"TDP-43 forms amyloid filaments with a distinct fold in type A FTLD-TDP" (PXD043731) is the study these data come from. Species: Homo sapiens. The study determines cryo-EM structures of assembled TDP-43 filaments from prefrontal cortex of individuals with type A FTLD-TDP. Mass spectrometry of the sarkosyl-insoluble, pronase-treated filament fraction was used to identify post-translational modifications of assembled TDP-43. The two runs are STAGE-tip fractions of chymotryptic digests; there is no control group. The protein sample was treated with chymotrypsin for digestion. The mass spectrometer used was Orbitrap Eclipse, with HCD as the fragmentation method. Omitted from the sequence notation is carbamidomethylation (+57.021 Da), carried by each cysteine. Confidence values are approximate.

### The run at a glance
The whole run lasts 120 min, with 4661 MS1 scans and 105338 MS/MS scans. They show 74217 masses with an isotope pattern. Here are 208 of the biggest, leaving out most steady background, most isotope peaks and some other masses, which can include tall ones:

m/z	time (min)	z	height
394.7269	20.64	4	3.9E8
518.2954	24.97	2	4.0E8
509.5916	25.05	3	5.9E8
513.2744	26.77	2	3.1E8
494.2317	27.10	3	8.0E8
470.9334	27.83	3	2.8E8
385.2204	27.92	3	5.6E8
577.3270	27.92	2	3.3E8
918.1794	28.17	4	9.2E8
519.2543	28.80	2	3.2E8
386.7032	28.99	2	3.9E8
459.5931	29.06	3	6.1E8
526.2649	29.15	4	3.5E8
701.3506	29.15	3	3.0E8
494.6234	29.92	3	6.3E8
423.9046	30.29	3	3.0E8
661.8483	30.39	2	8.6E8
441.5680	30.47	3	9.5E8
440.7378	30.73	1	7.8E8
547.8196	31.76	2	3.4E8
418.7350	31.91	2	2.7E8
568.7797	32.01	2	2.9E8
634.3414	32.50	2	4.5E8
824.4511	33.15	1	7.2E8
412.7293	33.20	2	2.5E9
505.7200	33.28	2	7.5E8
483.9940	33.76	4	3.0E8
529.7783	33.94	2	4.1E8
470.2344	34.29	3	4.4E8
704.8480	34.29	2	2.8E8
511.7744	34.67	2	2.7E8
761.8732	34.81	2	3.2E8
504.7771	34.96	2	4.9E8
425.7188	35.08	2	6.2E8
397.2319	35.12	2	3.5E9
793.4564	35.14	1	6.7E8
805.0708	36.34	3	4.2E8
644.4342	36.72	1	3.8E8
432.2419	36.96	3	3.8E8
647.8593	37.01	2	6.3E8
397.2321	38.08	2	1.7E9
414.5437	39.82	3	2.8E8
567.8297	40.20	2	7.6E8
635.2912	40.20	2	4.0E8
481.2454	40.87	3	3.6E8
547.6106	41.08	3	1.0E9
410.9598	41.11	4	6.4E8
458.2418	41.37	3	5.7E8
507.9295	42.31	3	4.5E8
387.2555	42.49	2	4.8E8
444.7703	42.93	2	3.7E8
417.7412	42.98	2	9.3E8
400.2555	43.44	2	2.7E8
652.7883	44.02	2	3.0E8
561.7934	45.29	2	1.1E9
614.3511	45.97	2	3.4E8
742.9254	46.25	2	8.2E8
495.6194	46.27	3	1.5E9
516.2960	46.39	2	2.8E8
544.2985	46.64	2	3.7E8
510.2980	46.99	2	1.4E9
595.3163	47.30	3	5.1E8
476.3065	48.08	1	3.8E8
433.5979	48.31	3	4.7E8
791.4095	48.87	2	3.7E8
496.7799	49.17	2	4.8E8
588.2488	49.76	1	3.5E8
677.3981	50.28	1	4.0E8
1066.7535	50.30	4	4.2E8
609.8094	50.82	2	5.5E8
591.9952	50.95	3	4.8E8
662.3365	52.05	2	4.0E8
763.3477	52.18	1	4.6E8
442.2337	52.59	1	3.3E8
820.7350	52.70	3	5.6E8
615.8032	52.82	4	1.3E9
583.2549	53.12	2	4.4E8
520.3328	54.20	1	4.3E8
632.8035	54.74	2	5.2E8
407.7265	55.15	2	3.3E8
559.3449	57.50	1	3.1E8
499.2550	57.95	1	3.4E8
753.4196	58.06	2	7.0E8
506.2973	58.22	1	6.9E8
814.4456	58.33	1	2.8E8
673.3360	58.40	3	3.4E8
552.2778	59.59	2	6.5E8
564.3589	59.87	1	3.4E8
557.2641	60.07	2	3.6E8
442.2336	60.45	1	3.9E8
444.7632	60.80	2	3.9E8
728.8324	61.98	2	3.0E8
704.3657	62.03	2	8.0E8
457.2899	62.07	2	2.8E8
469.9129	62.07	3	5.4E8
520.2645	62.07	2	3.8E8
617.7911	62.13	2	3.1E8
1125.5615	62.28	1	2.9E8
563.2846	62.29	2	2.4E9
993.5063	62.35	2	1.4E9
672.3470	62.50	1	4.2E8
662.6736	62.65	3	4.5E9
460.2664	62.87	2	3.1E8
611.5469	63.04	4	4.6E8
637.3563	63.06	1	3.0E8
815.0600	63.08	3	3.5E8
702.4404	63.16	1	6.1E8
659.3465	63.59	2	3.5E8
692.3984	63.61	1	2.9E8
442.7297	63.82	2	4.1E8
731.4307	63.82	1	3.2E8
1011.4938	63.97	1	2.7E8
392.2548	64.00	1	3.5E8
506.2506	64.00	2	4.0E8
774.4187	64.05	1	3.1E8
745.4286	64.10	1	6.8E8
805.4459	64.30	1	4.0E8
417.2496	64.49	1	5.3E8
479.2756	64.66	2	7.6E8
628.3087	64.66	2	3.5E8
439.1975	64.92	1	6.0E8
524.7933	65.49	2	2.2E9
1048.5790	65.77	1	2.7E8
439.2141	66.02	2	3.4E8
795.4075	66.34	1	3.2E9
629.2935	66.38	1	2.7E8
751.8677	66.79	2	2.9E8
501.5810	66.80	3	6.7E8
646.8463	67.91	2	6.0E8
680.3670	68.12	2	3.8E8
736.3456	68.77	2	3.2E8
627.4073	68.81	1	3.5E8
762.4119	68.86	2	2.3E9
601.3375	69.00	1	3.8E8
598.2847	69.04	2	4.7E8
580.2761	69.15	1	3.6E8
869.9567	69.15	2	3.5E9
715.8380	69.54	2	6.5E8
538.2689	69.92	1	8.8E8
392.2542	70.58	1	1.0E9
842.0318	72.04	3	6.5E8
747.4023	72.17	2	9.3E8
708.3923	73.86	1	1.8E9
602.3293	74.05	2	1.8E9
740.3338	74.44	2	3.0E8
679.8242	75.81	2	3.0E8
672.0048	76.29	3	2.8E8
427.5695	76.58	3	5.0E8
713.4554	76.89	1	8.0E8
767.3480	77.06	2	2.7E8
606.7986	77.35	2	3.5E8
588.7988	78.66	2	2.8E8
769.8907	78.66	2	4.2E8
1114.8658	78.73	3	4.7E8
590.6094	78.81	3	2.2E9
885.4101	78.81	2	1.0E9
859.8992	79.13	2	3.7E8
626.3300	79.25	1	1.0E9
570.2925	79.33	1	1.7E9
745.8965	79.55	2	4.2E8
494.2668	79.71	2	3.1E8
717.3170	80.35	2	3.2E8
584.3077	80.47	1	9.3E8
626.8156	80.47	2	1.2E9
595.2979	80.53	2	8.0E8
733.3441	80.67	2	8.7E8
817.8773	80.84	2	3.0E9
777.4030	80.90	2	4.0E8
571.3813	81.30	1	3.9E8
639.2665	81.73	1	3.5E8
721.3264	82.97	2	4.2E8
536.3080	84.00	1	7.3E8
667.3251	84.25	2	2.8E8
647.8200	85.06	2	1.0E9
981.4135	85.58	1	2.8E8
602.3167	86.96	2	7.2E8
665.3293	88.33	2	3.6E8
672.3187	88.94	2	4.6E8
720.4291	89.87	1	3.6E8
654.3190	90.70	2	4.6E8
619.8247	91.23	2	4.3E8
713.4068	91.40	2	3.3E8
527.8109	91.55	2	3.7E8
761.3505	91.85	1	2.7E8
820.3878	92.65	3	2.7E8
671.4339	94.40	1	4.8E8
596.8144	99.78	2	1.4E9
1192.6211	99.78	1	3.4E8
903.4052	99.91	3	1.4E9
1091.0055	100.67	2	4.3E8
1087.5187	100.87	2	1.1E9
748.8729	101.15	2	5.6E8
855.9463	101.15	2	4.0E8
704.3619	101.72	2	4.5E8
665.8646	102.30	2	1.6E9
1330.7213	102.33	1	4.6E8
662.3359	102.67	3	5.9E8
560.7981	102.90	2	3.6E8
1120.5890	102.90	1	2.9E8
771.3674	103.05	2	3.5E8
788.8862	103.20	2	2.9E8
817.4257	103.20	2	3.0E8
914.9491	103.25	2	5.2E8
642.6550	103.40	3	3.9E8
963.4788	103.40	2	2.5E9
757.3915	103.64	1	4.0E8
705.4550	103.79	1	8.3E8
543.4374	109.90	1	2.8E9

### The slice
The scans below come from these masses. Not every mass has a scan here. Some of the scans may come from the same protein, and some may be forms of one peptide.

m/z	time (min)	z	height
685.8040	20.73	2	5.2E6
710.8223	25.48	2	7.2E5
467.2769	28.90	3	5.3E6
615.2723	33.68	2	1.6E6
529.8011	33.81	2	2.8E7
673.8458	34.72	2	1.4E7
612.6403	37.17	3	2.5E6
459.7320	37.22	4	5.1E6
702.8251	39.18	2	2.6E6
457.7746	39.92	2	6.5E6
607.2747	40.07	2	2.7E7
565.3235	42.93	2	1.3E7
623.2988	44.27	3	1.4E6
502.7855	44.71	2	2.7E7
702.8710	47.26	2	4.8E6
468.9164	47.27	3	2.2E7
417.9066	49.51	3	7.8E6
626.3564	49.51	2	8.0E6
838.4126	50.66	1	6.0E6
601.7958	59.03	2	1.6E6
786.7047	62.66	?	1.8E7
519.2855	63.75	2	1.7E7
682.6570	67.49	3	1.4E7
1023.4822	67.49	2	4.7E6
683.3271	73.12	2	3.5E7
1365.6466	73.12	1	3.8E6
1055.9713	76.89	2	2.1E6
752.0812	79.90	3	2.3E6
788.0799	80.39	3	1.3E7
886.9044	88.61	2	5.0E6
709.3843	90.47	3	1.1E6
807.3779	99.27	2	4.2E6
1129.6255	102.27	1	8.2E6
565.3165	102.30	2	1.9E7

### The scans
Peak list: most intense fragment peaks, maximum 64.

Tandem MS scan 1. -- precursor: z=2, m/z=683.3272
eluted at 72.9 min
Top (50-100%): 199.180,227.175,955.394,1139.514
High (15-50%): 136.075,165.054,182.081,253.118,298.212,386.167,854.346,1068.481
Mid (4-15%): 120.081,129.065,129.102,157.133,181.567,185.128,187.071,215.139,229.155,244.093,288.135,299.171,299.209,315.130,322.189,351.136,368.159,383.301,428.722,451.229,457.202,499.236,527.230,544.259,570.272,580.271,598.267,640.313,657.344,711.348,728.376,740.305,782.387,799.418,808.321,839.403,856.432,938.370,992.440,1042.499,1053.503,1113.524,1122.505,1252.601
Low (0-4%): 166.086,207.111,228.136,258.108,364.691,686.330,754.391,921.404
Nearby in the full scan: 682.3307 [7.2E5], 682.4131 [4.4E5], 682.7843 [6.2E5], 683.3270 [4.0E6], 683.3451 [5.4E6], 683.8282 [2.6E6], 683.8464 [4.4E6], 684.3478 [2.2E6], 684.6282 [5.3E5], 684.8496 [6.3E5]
Annotated peaks: 182.081 y1 +Y, 253.118 y2 +A, 185.128 b2 +LA, 299.171 b3 +N, 544.259 b6 +MGG, 657.344 b7 +L, 728.376 b8 +A, 799.418 b9 +A, 856.432 b10 +G, 1042.499 b12 +AD, 527.230 b6-NH3, 640.313 b7-NH3, 711.348 b8-NH3, 782.387 b9-NH3, 839.403 b10-NH3, 157.133 a2, 228.136 GGL internal, 244.093 GAD internal, 258.108 ADA internal, 315.130 AGAD internal, 136.075 immonium Y
Likeliest peptide: LANMGGLAAGADAAY
Certainty: high
From: ATP-dependent 6-phosphofructokinase, platelet type (PFKP, Q01813)
Probably mixed in: LLAITNCEERF [z=2] - 166.086 y1, 227.175 b2, 298.212 b3, 322.189 y2, 451.229 y3, 580.271 y4, 740.305 y5, 854.346 y6, 955.394 y7, 1068.481 y8, 1139.514 y9, 1252.601 y10

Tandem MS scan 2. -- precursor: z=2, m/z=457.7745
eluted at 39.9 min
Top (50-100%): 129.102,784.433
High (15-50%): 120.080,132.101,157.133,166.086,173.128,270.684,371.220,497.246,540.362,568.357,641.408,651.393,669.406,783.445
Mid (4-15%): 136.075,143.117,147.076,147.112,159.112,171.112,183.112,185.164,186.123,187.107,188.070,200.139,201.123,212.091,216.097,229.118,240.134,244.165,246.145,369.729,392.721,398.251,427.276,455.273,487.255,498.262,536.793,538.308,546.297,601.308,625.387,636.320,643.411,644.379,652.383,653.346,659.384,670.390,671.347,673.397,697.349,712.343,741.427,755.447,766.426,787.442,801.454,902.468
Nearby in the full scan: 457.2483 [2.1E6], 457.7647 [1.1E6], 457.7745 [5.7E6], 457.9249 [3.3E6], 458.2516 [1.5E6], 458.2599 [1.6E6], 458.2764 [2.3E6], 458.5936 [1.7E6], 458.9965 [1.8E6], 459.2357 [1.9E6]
Annotated peaks: 132.101 y1 +L, 246.145 y2 +N, 673.397 y6, 801.454 y7 +Q, 398.251 b3 +LQR, 455.273 b4 +G, 568.357 b5 +I, 669.406 b6 +T, 783.445 b7 +N, 229.118 y2-NH3, 784.433 y7-NH3, 392.721 y7-NH3 2+, 651.393 b6-H2O, 652.383 b6-NH3, 766.426 b7-NH3, 427.276 a4, 540.362 a5, 641.408 a6, 755.447 a7
Likeliest peptide: LQRGITNL
Certainty: high
From: ATP-dependent 6-phosphofructokinase, platelet type (PFKP, Q01813)

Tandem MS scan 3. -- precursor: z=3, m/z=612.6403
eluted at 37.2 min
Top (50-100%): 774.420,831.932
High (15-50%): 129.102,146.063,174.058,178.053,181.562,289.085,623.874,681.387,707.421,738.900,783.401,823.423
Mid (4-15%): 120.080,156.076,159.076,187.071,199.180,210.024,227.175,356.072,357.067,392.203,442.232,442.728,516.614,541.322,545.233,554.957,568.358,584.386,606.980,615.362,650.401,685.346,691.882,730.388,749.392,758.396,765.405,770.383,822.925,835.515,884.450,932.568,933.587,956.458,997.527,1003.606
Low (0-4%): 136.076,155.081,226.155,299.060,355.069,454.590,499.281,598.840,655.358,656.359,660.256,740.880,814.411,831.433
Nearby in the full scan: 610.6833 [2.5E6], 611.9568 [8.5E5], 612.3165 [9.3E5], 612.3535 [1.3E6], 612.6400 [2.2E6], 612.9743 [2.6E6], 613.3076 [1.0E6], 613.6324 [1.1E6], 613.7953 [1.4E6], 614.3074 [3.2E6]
Annotated peaks: 650.401 y5, 707.421 y6 +G, 835.515 y7 +K, 932.568 y8 +P, 1003.606 y9 +A, 623.874 y11 2+ +SR, 681.387 y12 2+ +D, 738.900 y13 2+ +D, 774.420 y14 2+ +A, 516.614 y14 3+, 831.932 y15 2+ +D, 554.957 y15 3+, 174.058 b1 +(+42.01)-M, 289.085 b2 +D, 615.362 y11-NH3 2+, 730.388 y13-NH3 2+, 822.925 y15-H2O 2+, 823.423 y15-NH3 2+, 146.063 a1, 159.076 DA-CO internal, 187.071 DA internal, 226.155 PK internal, 120.080 immonium F
Likeliest peptide: (+42.01)-MDADDSRAPKGSLRKF
Certainty: high
From: ATP-dependent 6-phosphofructokinase, platelet type (PFKP, Q01813)

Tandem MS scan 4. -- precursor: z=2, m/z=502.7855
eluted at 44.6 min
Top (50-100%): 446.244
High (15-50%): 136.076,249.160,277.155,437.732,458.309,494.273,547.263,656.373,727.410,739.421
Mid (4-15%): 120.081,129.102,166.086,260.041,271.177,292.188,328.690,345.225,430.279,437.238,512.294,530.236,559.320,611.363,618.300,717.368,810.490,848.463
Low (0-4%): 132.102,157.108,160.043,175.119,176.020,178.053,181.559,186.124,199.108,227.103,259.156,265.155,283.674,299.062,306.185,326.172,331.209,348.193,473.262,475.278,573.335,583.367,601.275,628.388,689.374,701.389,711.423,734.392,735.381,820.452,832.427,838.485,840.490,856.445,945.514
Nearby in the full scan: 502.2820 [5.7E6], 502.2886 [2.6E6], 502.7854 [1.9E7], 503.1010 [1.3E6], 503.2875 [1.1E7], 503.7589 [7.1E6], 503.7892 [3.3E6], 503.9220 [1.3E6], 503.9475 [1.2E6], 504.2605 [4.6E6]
Annotated peaks: 132.102 y1 +L, 458.309 y4 +AVR, 573.335 y5 +D, 701.389 y6 +Q, 848.463 y7 +F, 547.263 b4, 618.300 b5 +A, 717.368 b6 +V, 437.238 b7 2+ +R, 271.177 y2-NH3, 530.236 b4-NH3, 601.275 b5-NH3, 856.445 b7-NH3, 689.374 a6, 494.273 precursor-NH3 2+, 120.081 immonium F
Likeliest peptide: RFQDAVRL
Certainty: high
From: ATP-dependent 6-phosphofructokinase, platelet type (PFKP, Q01813)

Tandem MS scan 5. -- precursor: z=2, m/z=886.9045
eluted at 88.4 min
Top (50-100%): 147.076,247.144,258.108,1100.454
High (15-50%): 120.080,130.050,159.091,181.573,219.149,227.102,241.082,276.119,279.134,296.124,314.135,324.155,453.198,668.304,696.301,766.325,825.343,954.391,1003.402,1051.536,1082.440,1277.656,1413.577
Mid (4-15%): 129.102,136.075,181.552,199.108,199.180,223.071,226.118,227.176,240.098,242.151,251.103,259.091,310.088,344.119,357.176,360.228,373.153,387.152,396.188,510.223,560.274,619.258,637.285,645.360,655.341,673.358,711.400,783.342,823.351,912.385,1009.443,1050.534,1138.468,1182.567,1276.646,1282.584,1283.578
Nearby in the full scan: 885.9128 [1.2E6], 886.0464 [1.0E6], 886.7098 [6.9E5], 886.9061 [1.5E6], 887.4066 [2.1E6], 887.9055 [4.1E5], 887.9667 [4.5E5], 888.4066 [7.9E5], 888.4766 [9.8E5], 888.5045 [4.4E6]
Annotated peaks: 147.076 y1 +Q, 276.119 y2 +E, 1003.402 y8, 1100.454 y9 +P, 1413.577 y12 +PES, 247.144 b2 +VF, 360.228 b3 +L, 673.358 b6 +PES, 1182.567 b11, 130.050 y1-NH3, 258.108 y2-H2O, 259.091 y2-NH3, 387.152 y3-H2O, 1082.440 y9-H2O, 655.341 b6-H2O, 219.149 a2, 645.360 a6, 199.108 PE-CO internal, 227.102 PE internal, 296.124 PES-H2O internal, 314.135 PES internal, 324.155 PPE internal, 373.153 EGW internal, 453.198 PPEE internal, 510.223 PPEEG internal, 637.285 PESPPE internal, 696.301 PPEEGW internal, 120.080 immonium F, 159.091 immonium W
Likeliest peptide: VFLPESPPEEGWEEQ
Certainty: high
From: ATP-dependent 6-phosphofructokinase, platelet type (PFKP, Q01813)

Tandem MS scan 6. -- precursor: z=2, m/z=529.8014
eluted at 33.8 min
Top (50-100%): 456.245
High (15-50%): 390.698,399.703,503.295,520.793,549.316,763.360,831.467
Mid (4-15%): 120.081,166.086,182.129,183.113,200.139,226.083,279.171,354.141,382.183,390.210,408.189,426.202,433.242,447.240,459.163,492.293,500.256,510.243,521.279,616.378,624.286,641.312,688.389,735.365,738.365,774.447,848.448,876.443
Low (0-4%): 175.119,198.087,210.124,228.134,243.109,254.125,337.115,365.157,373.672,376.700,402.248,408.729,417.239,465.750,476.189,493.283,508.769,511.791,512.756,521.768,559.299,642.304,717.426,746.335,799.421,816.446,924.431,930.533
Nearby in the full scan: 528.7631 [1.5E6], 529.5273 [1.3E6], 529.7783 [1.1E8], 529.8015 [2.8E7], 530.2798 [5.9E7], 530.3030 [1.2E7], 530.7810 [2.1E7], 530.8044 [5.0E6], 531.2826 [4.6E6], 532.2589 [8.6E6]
Annotated peaks: 175.119 y1 +R, 390.210 y4 +GSA, 503.295 y5 +I, 616.378 y6 +I, 717.426 y7 +T, 774.447 y8 +G, 831.467 y9 +G, 930.533 y10 +V, 228.134 b2 +QV, 210.124 b2-H2O, 426.202 b5-NH3, 200.139 a2, 520.793 precursor-H2O 2+
Likeliest peptide: QVGGTIIGSAR
Certainty: high
From: ATP-dependent 6-phosphofructokinase, platelet type (PFKP, Q01813)

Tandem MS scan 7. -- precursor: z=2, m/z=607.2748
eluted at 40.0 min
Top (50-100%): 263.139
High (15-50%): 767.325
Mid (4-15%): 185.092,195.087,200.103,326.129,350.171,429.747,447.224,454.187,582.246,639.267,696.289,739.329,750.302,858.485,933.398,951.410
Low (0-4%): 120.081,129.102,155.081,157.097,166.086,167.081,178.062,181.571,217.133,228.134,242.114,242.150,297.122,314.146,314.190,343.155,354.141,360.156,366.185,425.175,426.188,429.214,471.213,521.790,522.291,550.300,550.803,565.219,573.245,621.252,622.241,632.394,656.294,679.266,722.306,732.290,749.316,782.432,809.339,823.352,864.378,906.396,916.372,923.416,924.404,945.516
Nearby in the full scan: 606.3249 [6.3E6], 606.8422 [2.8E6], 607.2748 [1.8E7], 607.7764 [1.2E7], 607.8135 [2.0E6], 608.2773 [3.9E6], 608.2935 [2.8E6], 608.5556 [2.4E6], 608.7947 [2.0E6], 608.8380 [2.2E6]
Annotated peaks: 166.086 y1 +F, 263.139 y2 +P, 350.171 y3 +S, 447.224 y4 +P, 195.087 b2 +GH, 326.129 b3 +M, 454.187 b4 +Q, 582.246 b5 +Q, 639.267 b6 +G, 696.289 b7 +G, 767.325 b8 +A, 864.378 b9 +P, 951.410 b10 +S, 429.214 y4-H2O, 565.219 b5-NH3, 621.252 b6-H2O, 622.241 b6-NH3, 679.266 b7-NH3, 749.316 b8-H2O, 750.302 b8-NH3, 933.398 b10-H2O, 739.329 a8, 923.416 a10, 157.097 PS-CO internal, 167.081 PS-H2O internal, 185.092 PS internal, 314.146 QQG internal, 120.081 immonium F
Likeliest peptide: GHMQQGGAPSPF
Certainty: high
From: ATP-dependent 6-phosphofructokinase, platelet type (PFKP, Q01813)

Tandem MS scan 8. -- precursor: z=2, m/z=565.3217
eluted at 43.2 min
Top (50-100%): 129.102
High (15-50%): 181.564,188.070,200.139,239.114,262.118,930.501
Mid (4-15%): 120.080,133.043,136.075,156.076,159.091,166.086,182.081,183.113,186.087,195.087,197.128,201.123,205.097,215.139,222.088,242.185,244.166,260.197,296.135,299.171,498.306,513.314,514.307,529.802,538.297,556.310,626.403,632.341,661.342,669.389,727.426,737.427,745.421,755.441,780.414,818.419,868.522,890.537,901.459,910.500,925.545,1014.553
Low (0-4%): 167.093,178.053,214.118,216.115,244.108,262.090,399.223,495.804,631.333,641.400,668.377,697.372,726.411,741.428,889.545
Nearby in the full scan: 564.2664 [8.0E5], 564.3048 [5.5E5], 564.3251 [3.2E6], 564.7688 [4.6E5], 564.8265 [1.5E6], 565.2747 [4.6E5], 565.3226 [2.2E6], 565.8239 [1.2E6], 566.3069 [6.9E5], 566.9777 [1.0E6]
Annotated peaks: 205.097 y1 +W, 262.118 y2 +G, 632.341 y5 +KEI, 745.421 y6 +I, 930.501 y8 +GQ, 529.802 y9 2+ +K, 200.139 b2 +AK, 498.306 b5 +GQI, 626.403 b6 +K, 755.441 b7 +E, 868.522 b8 +I, 925.545 b9 +G, 244.108 y2-H2O, 183.113 b2-NH3, 737.427 b7-H2O, 556.310 precursor-H2O 2+, 299.171 GQI internal, 159.091 immonium W
Likeliest peptide: AKGQIKEIGW
Certainty: high
From: ATP-dependent 6-phosphofructokinase, platelet type (PFKP, Q01813)

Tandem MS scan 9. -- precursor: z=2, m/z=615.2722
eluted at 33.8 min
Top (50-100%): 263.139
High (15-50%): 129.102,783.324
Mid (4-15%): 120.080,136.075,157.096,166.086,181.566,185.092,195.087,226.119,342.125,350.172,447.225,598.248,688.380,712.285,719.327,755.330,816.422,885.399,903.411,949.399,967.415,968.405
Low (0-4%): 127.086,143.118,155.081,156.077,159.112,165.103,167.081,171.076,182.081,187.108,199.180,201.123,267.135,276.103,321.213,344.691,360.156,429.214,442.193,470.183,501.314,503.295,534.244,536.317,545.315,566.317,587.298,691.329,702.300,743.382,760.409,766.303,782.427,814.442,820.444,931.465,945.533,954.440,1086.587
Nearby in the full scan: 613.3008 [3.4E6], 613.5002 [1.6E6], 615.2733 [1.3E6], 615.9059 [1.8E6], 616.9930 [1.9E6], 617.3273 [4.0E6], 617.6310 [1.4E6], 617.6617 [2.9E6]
Compared with scan 7, the neutral mass is about 15.99 Da heavier. Shared peaks include scan 7's b2, y1, y2, y3 and y4. Shifted by that mass: scan 7's b3 to 342.125, b4 to 470.183, b5 to 598.248, b7 to 712.285, b8 to 783.324.
Annotated peaks: 166.086 y1 +F, 263.139 y2 +P, 350.172 y3 +S, 447.225 y4 +P, 195.087 b2 +GH, 342.125 b3 +M(+15.99), 470.183 b4 +Q, 598.248 b5 +Q, 712.285 b7 +GG, 783.324 b8 +A, 967.415 b10 +PS, 429.214 y4-H2O, 534.244 b5-CH4SO, 719.327 b8-CH4SO, 766.303 b8-NH3, 903.411 b10-CH4SO, 949.399 b10-H2O, 755.330 a8, 157.096 PS-CO internal, 167.081 PS-H2O internal, 185.092 PS internal, 226.119 GAP internal, 276.103 M(+15.99)Q internal, 120.080 immonium F
Likeliest peptide: GHM(+15.99)QQGGAPSPF
Certainty: high
From: ATP-dependent 6-phosphofructokinase, platelet type (PFKP, Q01813)

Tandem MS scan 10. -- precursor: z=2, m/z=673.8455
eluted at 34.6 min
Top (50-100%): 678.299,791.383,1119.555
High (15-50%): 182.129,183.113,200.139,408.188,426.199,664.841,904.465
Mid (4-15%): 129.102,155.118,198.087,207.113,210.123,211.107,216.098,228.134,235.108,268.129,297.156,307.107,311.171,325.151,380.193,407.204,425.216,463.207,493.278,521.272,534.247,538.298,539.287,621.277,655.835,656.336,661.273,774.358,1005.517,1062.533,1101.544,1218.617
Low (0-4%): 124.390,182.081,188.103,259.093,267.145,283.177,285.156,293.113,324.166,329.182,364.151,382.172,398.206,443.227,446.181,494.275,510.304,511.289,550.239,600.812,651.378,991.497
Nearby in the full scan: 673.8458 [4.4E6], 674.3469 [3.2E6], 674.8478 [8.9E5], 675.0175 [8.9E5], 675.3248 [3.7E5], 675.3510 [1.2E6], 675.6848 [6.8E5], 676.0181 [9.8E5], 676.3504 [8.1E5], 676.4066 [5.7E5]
Against scan 6, the neutral mass is about 288.09 Da heavier. The peaks in common include that scan's b2. Shifted by that mass: scan 6's y1 to 463.207 (y3 here), y4 to 678.299 (y6 here), y5 to 791.383 (y7 here), y6 to 904.465 (y8 here), y7 to 1005.517 (y9 here).
Annotated peaks: 307.107 y2 +CQ, 463.207 y3 +R, 534.247 y4 +A, 621.277 y5 +S, 678.299 y6 +G, 791.383 y7 +I, 904.465 y8 +I, 1005.517 y9 +T, 1062.533 y10 +G, 1119.555 y11 +G, 1218.617 y12 +V, 228.134 b2 +QV, 285.156 b3 +G, 443.227 b5 +GT, 600.812 b12 2+, 446.181 y3-NH3, 661.273 y6-NH3, 774.358 y7-NH3, 1101.544 y11-H2O, 210.123 b2-H2O, 211.107 b2-NH3, 267.145 b3-H2O, 268.129 b3-NH3, 324.166 b4-H2O, 325.151 b4-NH3, 425.216 b5-H2O, 426.199 b5-NH3, 538.298 b6-H2O, 539.287 b6-NH3, 651.378 b7-H2O, 200.139 a2, 664.841 precursor-H2O 2+, 198.087 GGT-H2O internal, 216.098 GGT internal, 329.182 GGTI internal
Likeliest peptide: QVGGTIIGSARCQ
Certainty: high
From: ATP-dependent 6-phosphofructokinase, platelet type (PFKP, Q01813)

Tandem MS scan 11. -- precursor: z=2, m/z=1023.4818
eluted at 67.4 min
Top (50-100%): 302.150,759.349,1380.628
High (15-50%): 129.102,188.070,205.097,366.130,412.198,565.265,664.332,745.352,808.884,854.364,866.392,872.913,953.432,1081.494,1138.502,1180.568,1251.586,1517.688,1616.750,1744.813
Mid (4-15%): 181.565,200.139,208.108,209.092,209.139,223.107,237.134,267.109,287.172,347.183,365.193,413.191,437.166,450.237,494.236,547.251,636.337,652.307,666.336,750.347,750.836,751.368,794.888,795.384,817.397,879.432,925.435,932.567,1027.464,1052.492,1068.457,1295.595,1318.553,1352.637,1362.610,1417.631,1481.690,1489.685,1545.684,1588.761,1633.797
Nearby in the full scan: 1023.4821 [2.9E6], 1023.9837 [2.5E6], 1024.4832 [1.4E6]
Annotated peaks: 205.097 y1 +W, 302.150 y2 +P, 666.336 y5 +HVQ, 795.384 y6 +E, 1180.568 y10, 1295.595 y11 +D, 1481.690 y13 +VS, 200.139 b2 +KA, 287.172 b3 +S, 450.237 b4 +Y, 565.265 b5 +D, 664.332 b6 +V, 751.368 b7 +S, 866.392 b8 +D, 953.432 b9 +S, 1138.502 b11 +GQ, 1251.586 b12 +L, 1380.628 b13 +E, 1517.688 b14 +H, 759.349 b14 2+, 1616.750 b15 +V, 808.884 b15 2+, 1744.813 b16 +Q, 872.913 b16 2+, 412.198 y3-H2O, 547.251 b5-H2O, 1362.610 b13-H2O, 750.347 b14-H2O 2+, 750.836 b14-NH3 2+, 636.337 a6, 1352.637 a13, 1489.685 a14, 1588.761 a15, 209.139 HV-CO internal, 237.134 HV internal, 267.109 EH internal, 365.193 HVQ internal, 366.130 SYD internal, 437.166 ASYD internal, 494.236 EHVQ internal
Likeliest peptide: KASYDVSDSGQLEHVQPW
Certainty: high
From: ATP-dependent 6-phosphofructokinase, platelet type (PFKP, Q01813)

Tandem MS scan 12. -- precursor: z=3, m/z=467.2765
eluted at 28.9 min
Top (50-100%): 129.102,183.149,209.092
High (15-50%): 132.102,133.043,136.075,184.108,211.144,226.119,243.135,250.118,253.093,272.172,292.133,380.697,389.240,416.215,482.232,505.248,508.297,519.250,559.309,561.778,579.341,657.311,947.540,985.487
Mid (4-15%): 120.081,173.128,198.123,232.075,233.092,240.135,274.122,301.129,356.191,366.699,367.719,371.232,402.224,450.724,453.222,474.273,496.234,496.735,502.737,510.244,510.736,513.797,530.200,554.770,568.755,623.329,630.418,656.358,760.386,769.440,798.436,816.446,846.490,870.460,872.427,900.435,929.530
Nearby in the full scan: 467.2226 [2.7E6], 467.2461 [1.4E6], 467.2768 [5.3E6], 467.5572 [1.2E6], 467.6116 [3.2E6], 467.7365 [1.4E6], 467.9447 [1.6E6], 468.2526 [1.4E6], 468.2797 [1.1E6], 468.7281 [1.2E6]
Annotated peaks: 132.102 y1 +L, 389.240 y3 +KE, 630.418 y5 +KI, 846.490 y7 +SE, 947.540 y8 +T, 474.273 y8 2+, 579.341 y10 2+ +PI, 243.135 y2-H2O, 371.232 y3-H2O, 929.530 y8-H2O, 226.119 b2-NH3
Likeliest peptide: NKPITSEKIKEL
Certainty: high
From: ATP-dependent 6-phosphofructokinase, platelet type (PFKP, Q01813)

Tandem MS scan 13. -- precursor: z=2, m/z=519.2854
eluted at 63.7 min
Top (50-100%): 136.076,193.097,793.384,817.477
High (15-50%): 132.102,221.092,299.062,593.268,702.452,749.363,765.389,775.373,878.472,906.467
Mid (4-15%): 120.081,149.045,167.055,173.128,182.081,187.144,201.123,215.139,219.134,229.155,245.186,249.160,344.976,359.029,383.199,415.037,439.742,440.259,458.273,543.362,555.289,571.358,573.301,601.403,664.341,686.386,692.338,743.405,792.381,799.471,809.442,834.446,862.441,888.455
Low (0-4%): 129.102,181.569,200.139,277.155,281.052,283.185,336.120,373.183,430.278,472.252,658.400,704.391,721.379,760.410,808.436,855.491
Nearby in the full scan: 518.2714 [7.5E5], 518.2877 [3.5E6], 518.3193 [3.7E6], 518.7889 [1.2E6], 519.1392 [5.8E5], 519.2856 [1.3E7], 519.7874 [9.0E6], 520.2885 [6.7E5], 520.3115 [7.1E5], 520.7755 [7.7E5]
Annotated peaks: 132.102 y1 +L, 245.186 y2 +I, 601.403 y5 +RVT, 702.452 y6 +T, 817.477 y7 +D, 221.092 b2 +GY, 336.120 b3 +D, 593.268 b5 +TR, 692.338 b6 +V, 793.384 b7 +T, 906.467 b8 +I, 799.471 y7-H2O, 775.373 b7-H2O, 888.455 b8-H2O, 193.097 a2, 664.341 a6, 765.389 a7, 878.472 a8, 173.128 VT-CO internal, 187.144 TI-CO internal, 201.123 VT internal, 215.139 TI internal, 373.183 DTR internal, 458.273 TRVT internal, 472.252 DTRV internal, 136.076 immonium Y
Likeliest peptide: GYDTRVTIL
Certainty: high
From: ATP-dependent 6-phosphofructokinase, platelet type (PFKP, Q01813)

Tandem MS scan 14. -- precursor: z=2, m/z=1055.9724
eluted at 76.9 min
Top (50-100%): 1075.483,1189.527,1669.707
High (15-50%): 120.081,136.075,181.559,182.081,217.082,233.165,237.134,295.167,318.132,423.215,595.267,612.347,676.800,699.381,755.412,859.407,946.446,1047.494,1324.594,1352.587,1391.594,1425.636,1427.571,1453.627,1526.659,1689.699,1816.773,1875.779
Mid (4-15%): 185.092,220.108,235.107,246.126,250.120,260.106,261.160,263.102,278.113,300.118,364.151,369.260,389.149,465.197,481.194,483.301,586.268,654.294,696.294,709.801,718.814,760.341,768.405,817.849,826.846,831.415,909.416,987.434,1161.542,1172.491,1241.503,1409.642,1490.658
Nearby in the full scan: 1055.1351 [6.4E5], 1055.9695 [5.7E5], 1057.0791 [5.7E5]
Annotated peaks: 182.081 y1 +Y, 295.167 y2 +I, 369.260 b3 +VLR, 483.301 b4 +N, 612.347 b5 +E, 699.381 b6 +S, 859.407 b7 +C, 946.446 b8 +S, 1075.483 b9 +E, 1189.527 b10 +N, 595.267 b10 2+, 1352.587 b11 +Y, 676.800 b11 2+, 1453.627 b12 +T, 1669.707 b14 +TD, 1816.773 b15 +F, 1172.491 b10-NH3, 586.268 b10-H2O 2+, 718.814 b12-NH3 2+, 826.846 b14-NH3 2+, 831.415 a7, 1047.494 a9, 1324.594 a11, 1425.636 a12, 217.082 ES internal, 233.165 FI-CO internal, 235.107 DF-CO internal, 250.120 NY-CO internal, 261.160 FI internal, 263.102 DF internal, 278.113 NY internal, 300.118 TTD-H2O internal, 318.132 TTD internal, 364.151 TDF internal, 465.197 TTDF internal, 481.194 YTTD internal, 120.081 immonium F, 136.075 immonium Y
Likeliest peptide: VLRNESCSENYTTDFIY
Certainty: high
From: ATP-dependent 6-phosphofructokinase, platelet type (PFKP, Q01813)

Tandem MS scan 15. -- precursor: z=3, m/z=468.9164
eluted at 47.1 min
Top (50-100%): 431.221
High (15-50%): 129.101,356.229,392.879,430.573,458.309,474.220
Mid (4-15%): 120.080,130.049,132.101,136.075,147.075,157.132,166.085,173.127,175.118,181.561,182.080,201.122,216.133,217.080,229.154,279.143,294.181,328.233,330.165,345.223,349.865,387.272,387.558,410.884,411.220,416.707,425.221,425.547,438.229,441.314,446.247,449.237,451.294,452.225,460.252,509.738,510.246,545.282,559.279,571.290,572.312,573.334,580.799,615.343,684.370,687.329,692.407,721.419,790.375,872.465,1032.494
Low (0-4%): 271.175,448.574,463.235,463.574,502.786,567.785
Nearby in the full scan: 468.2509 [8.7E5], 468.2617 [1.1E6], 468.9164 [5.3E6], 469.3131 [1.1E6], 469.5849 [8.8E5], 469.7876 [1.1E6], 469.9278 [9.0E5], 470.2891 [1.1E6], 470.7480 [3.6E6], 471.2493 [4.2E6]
Compared with scan 4, the neutral mass is about 400.17 Da heavier. The peaks in common include scan 4's y1, y4 and y5.
Annotated peaks: 132.101 y1 +L, 387.272 y3 +VR, 458.309 y4 +A, 573.334 y5 +D, 502.786 y8 2+ +RFQ, 387.558 y9 3+ +R, 430.573 y10 3+ +E, 279.143 b4 2+, 416.707 b6 2+ +FQ, 474.220 b7 2+ +D, 509.738 b8 2+ +A, 559.279 b9 2+ +V, 271.175 y2-NH3, 684.370 y6-NH3, 217.080 a2, 120.080 immonium F
Likeliest peptide: DERRFQDAVRL
Certainty: high
From: ATP-dependent 6-phosphofructokinase, platelet type (PFKP, Q01813)

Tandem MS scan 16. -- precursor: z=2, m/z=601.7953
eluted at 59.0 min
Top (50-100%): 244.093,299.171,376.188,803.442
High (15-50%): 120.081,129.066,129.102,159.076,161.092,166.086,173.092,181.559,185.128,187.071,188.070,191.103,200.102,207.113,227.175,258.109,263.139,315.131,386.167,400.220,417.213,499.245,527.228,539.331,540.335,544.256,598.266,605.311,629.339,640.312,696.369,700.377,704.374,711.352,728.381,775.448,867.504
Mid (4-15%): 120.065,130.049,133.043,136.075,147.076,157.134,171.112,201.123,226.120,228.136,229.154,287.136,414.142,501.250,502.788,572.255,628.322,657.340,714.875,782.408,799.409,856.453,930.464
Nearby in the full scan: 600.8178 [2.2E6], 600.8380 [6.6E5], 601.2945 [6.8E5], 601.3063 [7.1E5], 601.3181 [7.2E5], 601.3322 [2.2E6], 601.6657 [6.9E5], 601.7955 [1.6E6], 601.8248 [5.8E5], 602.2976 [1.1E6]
Relative to scan 1, this peptide measures about 163.06 Da lighter. Shared peaks include scan 1's b2, b3, b6, b7, b8 and b9.
Annotated peaks: 161.092 y2 +AA, 185.128 b2 +LA, 299.171 b3 +N, 544.256 b6 +MGG, 657.340 b7 +L, 728.381 b8 +A, 799.409 b9 +A, 258.109 y3-H2O, 386.167 y5-H2O, 527.228 b6-NH3, 640.312 b7-NH3, 711.352 b8-NH3, 157.134 a2, 700.377 a8, 200.102 AAG internal, 228.136 GGL internal, 244.093 GAD internal, 315.131 AGAD internal
Likeliest peptide: LANMGGLAAGADAA
Certainty: high
From: ATP-dependent 6-phosphofructokinase, platelet type (PFKP, Q01813)

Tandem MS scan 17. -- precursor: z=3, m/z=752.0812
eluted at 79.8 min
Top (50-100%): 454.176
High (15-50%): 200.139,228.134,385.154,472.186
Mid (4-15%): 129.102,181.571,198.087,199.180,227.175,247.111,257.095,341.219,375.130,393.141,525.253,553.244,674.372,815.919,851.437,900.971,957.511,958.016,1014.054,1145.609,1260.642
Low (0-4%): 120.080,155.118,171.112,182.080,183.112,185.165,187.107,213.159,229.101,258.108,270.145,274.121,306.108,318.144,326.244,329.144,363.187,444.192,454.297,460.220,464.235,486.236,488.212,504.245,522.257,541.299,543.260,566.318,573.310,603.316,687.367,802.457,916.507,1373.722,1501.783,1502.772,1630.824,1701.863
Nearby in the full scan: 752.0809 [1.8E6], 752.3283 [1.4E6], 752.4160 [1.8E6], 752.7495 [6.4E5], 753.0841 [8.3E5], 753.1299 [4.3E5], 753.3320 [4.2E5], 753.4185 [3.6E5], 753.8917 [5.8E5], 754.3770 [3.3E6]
Annotated peaks: 363.187 y3 +SEK, 464.235 y4 +T, 674.372 y6 +PI, 802.457 y7 +K, 916.507 y8 +N, 1145.609 y10 +TQ, 573.310 y10 2+, 1260.642 y11 +D, 1373.722 y12 +I, 687.367 y12 2+, 1501.783 y14 +GA, 1630.824 y15 +E, 815.919 y15 2+, 1701.863 y16 +A, 851.437 y16 2+, 900.971 y17 2+ +V, 957.511 y18 2+ +I, 1014.054 y19 2+ +I, 228.134 b2 +NI, 341.219 b3 +I, 454.297 b4 +I, 129.102 y1-H2O, 200.139 a2, 258.108 AEG internal, 326.244 IIV internal, 329.144 AEGA internal, 958.016 y18 2+ 13C
Likeliest peptide: NIIIVAEGAIDTQNKPITSEK
Certainty: high
From: ATP-dependent 6-phosphofructokinase, platelet type (PFKP, Q01813)

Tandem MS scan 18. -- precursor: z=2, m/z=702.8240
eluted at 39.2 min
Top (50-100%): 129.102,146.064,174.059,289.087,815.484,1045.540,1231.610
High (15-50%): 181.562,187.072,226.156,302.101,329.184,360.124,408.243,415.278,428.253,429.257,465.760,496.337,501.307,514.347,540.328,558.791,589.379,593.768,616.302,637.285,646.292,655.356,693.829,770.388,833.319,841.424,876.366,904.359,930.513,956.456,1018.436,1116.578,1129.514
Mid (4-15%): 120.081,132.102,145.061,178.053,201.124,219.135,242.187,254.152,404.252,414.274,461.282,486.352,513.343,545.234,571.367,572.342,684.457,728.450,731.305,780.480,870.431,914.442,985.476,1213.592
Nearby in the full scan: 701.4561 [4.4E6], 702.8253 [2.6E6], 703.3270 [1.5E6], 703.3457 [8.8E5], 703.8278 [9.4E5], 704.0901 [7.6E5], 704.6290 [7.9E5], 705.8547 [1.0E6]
Relative to scan 3, the neutral mass is about 431.27 Da lighter. Shared peaks include that scan's b1 and b2. Shifted by that mass, divided by the ion's charge: that scan's y5 to 219.135 (y2 here), y7 to 404.252 (y4 here), y8 to 501.307 (y5 here), y9 to 572.342 (y6 here), y11 2+ to 408.243 (y8 2+ here).
Annotated peaks: 132.102 y1 +L, 219.135 y2 +S, 404.252 y4 +KG, 501.307 y5 +P, 572.342 y6 +A, 728.450 y7 +R, 815.484 y8 +S, 408.243 y8 2+, 930.513 y9 +D, 465.760 y9 2+, 1045.540 y10 +D, 1116.578 y11 +A, 558.791 y11 2+, 1231.610 y12 +D, 616.302 y12 2+, 174.059 b1 +(+42.01)-M, 289.087 b2 +D, 360.124 b3 +A, 833.319 b7, 904.359 b8 +A, 1129.514 b10 +PK, 593.768 b11 2+ +G, 637.285 b12 2+ +S, 201.124 y2-H2O, 1213.592 y12-H2O, 146.064 a1, 876.366 a8, 693.829 precursor-H2O 2+, 145.061 GS internal, 187.072 DA internal, 226.156 PK internal, 302.101 DAD internal
Likeliest peptide: (+42.01)-MDADDSRAPKGSL
Certainty: high
From: ATP-dependent 6-phosphofructokinase, platelet type (PFKP, Q01813)

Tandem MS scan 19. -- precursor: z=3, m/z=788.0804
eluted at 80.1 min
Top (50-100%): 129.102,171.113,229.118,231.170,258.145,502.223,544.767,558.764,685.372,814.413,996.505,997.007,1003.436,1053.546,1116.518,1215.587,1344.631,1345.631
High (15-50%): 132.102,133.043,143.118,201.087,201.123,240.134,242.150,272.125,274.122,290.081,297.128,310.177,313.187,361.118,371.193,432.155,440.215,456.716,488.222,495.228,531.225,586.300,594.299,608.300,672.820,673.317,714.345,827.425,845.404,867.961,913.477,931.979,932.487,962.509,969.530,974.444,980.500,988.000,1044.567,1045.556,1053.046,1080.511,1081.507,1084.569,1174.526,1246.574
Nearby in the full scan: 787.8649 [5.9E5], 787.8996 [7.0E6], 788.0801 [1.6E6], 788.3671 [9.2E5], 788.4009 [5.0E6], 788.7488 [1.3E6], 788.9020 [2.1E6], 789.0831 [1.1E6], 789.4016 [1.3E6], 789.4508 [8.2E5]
Annotated peaks: 310.177 y2 +KY, 980.500 y8, 931.979 y16 2+, 996.505 y17 2+ +E, 1053.046 y18 2+ +L, 258.145 b3 +SGL, 969.530 b9, 1084.569 b10 +N(+0.98), 913.477 b17 2+, 962.509 y8-H2O, 988.000 y17-NH3 2+, 240.134 b3-H2O, 932.487 y16 2+ 13C, 997.007 y17 2+ 13C, 1053.546 y18 2+ 13C
Likeliest peptide: SGLLEELARN(+0.98)GQIDKEAVQKY
Certainty: fairly high
From: ATP-dependent 6-phosphofructokinase, platelet type (PFKP, Q01813)

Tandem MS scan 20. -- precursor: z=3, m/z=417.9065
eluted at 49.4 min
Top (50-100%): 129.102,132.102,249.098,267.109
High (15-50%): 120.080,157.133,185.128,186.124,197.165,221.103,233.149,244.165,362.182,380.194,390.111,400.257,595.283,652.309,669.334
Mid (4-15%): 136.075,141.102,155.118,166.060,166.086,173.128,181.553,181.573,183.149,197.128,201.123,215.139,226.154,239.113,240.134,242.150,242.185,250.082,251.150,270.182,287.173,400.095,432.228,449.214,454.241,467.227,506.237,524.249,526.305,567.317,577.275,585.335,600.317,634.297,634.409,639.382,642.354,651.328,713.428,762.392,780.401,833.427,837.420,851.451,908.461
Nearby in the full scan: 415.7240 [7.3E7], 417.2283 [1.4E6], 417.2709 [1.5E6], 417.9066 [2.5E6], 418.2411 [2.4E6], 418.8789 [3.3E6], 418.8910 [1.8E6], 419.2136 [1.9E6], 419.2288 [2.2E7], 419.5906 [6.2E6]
Annotated peaks: 132.102 y1 +L, 267.109 b2 +EH, 380.194 b3 +L, 467.227 b4 +S, 524.249 b5 +G, 595.283 b6 +A, 652.309 b7 +G, 780.401 b8 +K, 851.451 b9 +A, 270.182 y3-H2O, 249.098 b2-H2O, 362.182 b3-H2O, 449.214 b4-H2O, 506.237 b5-H2O, 577.275 b6-H2O, 634.297 b7-H2O, 762.392 b8-H2O, 833.427 b9-H2O, 239.113 a2, 157.133 AI-CO internal, 173.128 LS-CO internal, 185.128 AI internal, 186.124 GK internal, 201.123 LS internal, 242.150 AIG internal, 251.150 HL internal
Likeliest peptide: EHLSGAGKAIGVL
Certainty: high
From: ATP-dependent 6-phosphofructokinase, platelet type (PFKP, Q01813)

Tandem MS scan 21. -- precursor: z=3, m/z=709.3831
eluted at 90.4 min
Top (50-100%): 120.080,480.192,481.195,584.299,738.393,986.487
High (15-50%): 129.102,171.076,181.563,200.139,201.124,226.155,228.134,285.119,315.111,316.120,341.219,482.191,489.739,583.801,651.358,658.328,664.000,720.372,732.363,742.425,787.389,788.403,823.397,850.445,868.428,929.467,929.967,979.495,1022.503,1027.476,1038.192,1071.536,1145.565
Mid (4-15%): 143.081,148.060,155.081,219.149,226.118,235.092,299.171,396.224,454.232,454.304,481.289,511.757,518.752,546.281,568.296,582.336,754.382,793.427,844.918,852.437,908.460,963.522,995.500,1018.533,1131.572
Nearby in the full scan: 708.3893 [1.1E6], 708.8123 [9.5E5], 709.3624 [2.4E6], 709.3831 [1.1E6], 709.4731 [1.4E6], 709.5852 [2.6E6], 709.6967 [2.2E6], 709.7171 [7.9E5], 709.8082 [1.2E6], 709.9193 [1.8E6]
Compared with scan 17, the neutral mass is about 128.09 Da lighter. Shared peaks include scan 17's b2, b3 and b4. Moved by the same mass, divided by the ion's charge: that scan's y3 to 235.092 (y2 here), y6 to 546.281 (y5 here), y8 to 788.403 (y7 here), y16 2+ to 787.389 (y15 2+ here).
Annotated peaks: 148.060 y1 +E, 235.092 y2 +S, 546.281 y5 +PIT, 788.403 y7 +NK, 787.389 y15 2+, 228.134 b2 +NI, 341.219 b3 +I, 454.304 b4 +I, 200.139 a2
Likeliest peptide: NIIIVAEGAIDTQNKPITSE
Certainty: fairly high
From: ATP-dependent 6-phosphofructokinase, platelet type (PFKP, Q01813)

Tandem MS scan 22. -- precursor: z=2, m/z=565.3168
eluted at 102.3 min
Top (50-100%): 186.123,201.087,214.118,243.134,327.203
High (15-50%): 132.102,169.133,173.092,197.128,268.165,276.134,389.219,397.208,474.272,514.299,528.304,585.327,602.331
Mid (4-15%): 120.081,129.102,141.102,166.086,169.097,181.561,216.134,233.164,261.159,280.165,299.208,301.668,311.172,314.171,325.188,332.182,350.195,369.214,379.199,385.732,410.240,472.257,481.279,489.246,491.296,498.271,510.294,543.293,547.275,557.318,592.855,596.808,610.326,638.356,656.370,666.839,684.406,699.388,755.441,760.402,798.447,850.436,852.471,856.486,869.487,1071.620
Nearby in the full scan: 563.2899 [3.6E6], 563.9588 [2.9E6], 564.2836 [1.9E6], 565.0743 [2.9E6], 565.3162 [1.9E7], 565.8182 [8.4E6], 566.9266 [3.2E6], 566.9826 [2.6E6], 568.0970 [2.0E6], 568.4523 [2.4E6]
Annotated peaks: 132.102 y1 +L, 332.182 y3 +AE, 528.304 y5 +PV, 656.370 y6 +Q, 214.118 b2 +NV, 327.203 b3 +I, 474.272 b4 +F, 602.331 b5 +Q, 699.388 b6 +P, 798.447 b7 +V, 869.487 b8 +A, 243.134 y2-H2O, 314.171 y3-H2O, 510.294 y5-H2O, 638.356 y6-H2O, 852.471 b8-NH3, 186.123 a2, 299.208 a3, 169.133 PV-CO internal, 173.092 AE-CO internal, 197.128 PV internal, 201.087 AE internal, 233.164 IF-CO internal, 261.159 IF internal, 268.165 PVA internal, 276.134 FQ internal, 325.188 QPV internal, 389.219 IFQ internal, 397.208 PVAE internal, 472.257 FQPV internal, 120.081 immonium F
Likeliest peptide: NVIFQPVAEL
Certainty: high
From: ATP-dependent 6-phosphofructokinase, platelet type (PFKP, Q01813)

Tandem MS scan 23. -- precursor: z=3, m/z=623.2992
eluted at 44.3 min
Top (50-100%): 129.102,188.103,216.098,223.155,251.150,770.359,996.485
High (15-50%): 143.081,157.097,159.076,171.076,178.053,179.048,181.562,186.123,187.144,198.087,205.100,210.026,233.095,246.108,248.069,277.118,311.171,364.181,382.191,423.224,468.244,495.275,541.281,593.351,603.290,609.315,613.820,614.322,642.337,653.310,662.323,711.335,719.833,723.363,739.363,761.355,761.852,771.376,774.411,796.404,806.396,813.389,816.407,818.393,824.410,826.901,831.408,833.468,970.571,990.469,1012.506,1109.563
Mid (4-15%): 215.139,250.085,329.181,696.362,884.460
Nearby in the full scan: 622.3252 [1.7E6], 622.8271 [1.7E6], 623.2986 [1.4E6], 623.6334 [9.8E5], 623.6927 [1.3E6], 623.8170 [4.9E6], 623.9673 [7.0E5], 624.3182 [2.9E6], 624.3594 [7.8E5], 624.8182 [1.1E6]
Annotated peaks: 662.323 y12 2+, 719.833 y13 2+ +D, 770.359 y14 2+ +T, 826.901 y15 2+ +I, 216.098 b2 +NT, 329.181 b3 +I, 159.076 y2-H2O, 246.108 y3-H2O, 603.290 y11-NH3 2+, 653.310 y12-H2O 2+, 761.355 y14-H2O 2+, 761.852 y14-NH3 2+, 818.393 y15-NH3 2+, 198.087 b2-H2O, 311.171 b3-H2O, 188.103 a2
Likeliest peptide: NTITDTCDRIKQSASGT
Certainty: fairly high
From: ATP-dependent 6-phosphofructokinase, platelet type (PFKP, Q01813)

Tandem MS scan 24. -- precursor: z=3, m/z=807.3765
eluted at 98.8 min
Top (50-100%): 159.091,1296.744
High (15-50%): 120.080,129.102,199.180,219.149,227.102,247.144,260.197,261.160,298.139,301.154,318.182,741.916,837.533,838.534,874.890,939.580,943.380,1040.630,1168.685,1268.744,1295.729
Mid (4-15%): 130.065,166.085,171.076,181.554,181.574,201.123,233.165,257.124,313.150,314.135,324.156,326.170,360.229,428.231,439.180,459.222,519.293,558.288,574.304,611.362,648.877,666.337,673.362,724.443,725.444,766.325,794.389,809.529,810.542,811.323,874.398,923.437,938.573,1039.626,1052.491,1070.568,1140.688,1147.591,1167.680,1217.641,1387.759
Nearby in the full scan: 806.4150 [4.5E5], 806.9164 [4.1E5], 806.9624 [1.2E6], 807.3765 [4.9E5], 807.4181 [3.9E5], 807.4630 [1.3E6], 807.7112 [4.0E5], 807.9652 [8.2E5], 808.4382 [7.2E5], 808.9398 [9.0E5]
Against scan 5, the neutral mass is about 647.31 Da heavier. The peaks in common include that scan's b2, b3 and b6. Shifted by that mass: scan 5's y1 to 794.389 (y6 here), y2 to 923.437 (y7 here).
Annotated peaks: 260.197 y2 +KL, 519.293 y4 +CV, 666.337 y5 +M(+15.99), 794.389 y6 +Q, 923.437 y7 +E, 1052.491 y8 +E, 874.398 y14 2+, 247.144 b2 +VF, 360.229 b3 +L, 673.362 b6 +PES, 219.149 a2, 314.135 PES internal, 324.156 PPE internal, 120.080 immonium F, 159.091 immonium W
Likeliest peptide: VFLPESPPEEGWEEQM(+15.99)CVKL
Certainty: fairly high
From: ATP-dependent 6-phosphofructokinase, platelet type (PFKP, Q01813)
Probably mixed in: LINNRLITTQQWL [z=2] - 318.182 y2, 574.304 y4, 611.362 b5, 837.533 b7, 1039.626 b9

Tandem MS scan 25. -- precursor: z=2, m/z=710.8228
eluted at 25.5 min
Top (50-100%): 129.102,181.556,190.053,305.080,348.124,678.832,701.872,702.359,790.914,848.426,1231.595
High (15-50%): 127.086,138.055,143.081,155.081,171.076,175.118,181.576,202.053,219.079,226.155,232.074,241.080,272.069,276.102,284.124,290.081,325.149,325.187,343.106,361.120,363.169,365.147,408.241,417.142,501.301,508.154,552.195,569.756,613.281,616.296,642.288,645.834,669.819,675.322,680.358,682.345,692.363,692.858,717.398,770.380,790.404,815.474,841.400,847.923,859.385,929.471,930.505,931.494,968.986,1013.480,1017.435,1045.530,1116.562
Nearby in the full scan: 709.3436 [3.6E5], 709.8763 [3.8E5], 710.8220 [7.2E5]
Relative to scan 18, this peptide measures about 16.00 Da heavier. Shared peaks include that scan's y5, y8, y8 2+, y9, y10, y11, y12 and y12 2+. Shifted by that mass: that scan's b1 to 190.053, b2 to 305.080.
Annotated peaks: 501.301 y5, 815.474 y8 +SRA, 408.241 y8 2+, 930.505 y9 +D, 1045.530 y10 +D, 1116.562 y11 +A, 1231.595 y12 +D, 616.296 y12 2+, 190.053 b1 +(+42.01)-M(+15.99), 305.080 b2 +D, 241.080 b2-CH4SO, 348.124 a3
Likeliest peptide: (+42.01)-M(+15.99)DADDSRAPKGSL
Certainty: high
From: ATP-dependent 6-phosphofructokinase, platelet type (PFKP, Q01813)

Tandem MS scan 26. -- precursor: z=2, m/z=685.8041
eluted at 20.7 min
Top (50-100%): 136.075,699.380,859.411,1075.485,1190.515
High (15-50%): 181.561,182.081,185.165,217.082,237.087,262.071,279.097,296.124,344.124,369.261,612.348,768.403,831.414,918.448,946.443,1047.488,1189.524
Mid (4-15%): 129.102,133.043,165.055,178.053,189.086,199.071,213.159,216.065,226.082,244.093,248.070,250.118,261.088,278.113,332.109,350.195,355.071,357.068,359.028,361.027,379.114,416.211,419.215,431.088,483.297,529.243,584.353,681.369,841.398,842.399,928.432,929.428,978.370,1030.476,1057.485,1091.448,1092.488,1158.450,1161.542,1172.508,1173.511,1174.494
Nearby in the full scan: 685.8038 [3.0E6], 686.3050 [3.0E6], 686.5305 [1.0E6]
Relative to scan 14, this peptide measures about 740.34 Da lighter. Shared peaks include that scan's b3, b5, b6, b7, b8, b9, b10 and y1.
Annotated peaks: 182.081 y1 +Y, 296.124 y2 +N, 1158.450 y9, 213.159 b2 +VL, 369.261 b3 +R, 612.348 b5 +NE, 699.380 b6 +S, 350.195 b6 2+, 859.411 b7 +C, 946.443 b8 +S, 1075.485 b9 +E, 1189.524 b10 +N, 278.113 y2-H2O, 279.097 y2-NH3, 681.369 b6-H2O, 841.398 b7-H2O, 928.432 b8-H2O, 529.243 b9-H2O 2+, 1172.508 b10-NH3, 185.165 a2, 584.353 a5, 831.414 a7, 918.448 a8, 1047.488 a9, 189.086 ES-CO internal, 199.071 ES-H2O internal, 217.082 ES internal, 226.082 NE-H2O internal, 244.093 NE internal, 248.070 SC internal, 133.043 immonium C(cam), 136.075 immonium Y, 929.428 b8-H2O 13C, 1173.511 b10-NH3 13C
Likeliest peptide: VLRNESCSENY
Certainty: high
From: ATP-dependent 6-phosphofructokinase, platelet type (PFKP, Q01813)

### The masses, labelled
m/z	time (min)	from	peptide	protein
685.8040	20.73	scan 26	VLRNESCSENY	PFKP
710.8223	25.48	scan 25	(+42.01)-M(+15.99)DADDSRAPKGSL	PFKP
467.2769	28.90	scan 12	NKPITSEKIKEL	PFKP
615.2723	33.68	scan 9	GHM(+15.99)QQGGAPSPF	PFKP
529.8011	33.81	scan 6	QVGGTIIGSAR	PFKP
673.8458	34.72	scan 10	QVGGTIIGSARCQ	PFKP
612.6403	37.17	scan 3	(+42.01)-MDADDSRAPKGSLRKF	PFKP
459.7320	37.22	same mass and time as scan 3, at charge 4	(+42.01)-MDADDSRAPKGSLRKF	PFKP
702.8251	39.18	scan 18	(+42.01)-MDADDSRAPKGSL	PFKP
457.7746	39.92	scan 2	LQRGITNL	PFKP
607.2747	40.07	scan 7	GHMQQGGAPSPF	PFKP
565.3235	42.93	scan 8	AKGQIKEIGW	PFKP
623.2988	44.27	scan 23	NTITDTCDRIKQSASGT	PFKP
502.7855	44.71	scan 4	RFQDAVRL	PFKP
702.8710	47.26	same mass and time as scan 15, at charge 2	DERRFQDAVRL	PFKP
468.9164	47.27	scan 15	DERRFQDAVRL	PFKP
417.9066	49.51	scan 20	EHLSGAGKAIGVL	PFKP
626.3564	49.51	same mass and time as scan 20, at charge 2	EHLSGAGKAIGVL	PFKP
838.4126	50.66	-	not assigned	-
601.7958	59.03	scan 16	LANMGGLAAGADAA	PFKP
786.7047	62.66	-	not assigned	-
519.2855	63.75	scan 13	GYDTRVTIL	PFKP
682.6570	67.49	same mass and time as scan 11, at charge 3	KASYDVSDSGQLEHVQPW	PFKP
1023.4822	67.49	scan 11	KASYDVSDSGQLEHVQPW	PFKP
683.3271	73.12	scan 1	LANMGGLAAGADAAY	PFKP
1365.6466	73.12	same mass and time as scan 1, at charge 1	LANMGGLAAGADAAY	PFKP
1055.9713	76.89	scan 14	VLRNESCSENYTTDFIY	PFKP
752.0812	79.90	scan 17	NIIIVAEGAIDTQNKPITSEK	PFKP
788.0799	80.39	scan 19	SGLLEELARN(+0.98)GQIDKEAVQKY	PFKP
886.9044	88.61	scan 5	VFLPESPPEEGWEEQ	PFKP
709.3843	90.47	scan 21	NIIIVAEGAIDTQNKPITSE	PFKP
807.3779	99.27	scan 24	VFLPESPPEEGWEEQM(+15.99)CVKL	PFKP
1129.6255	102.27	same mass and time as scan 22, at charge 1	NVIFQPVAEL	PFKP
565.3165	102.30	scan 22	NVIFQPVAEL	PFKP

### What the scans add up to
- Scans 1, 2, 3, 4, 5, 6, 7, 8, 9, 10, 11, 12, 13, 14, 15, 16, 17, 18, 19, 20, 21, 22, 23, 24, 25 and 26: 24 peptides of ATP-dependent 6-phosphofructokinase, platelet type (PFKP, Q01813). These scans cover residues 1-16, 18-30, 87-99, 115-122, 142-162, 237-256, 267-291, 297-305, 372-382, 454-463, 557-573, 590-604, 635-651, 670-681, 726-735 and 765-782 of its 784 residues.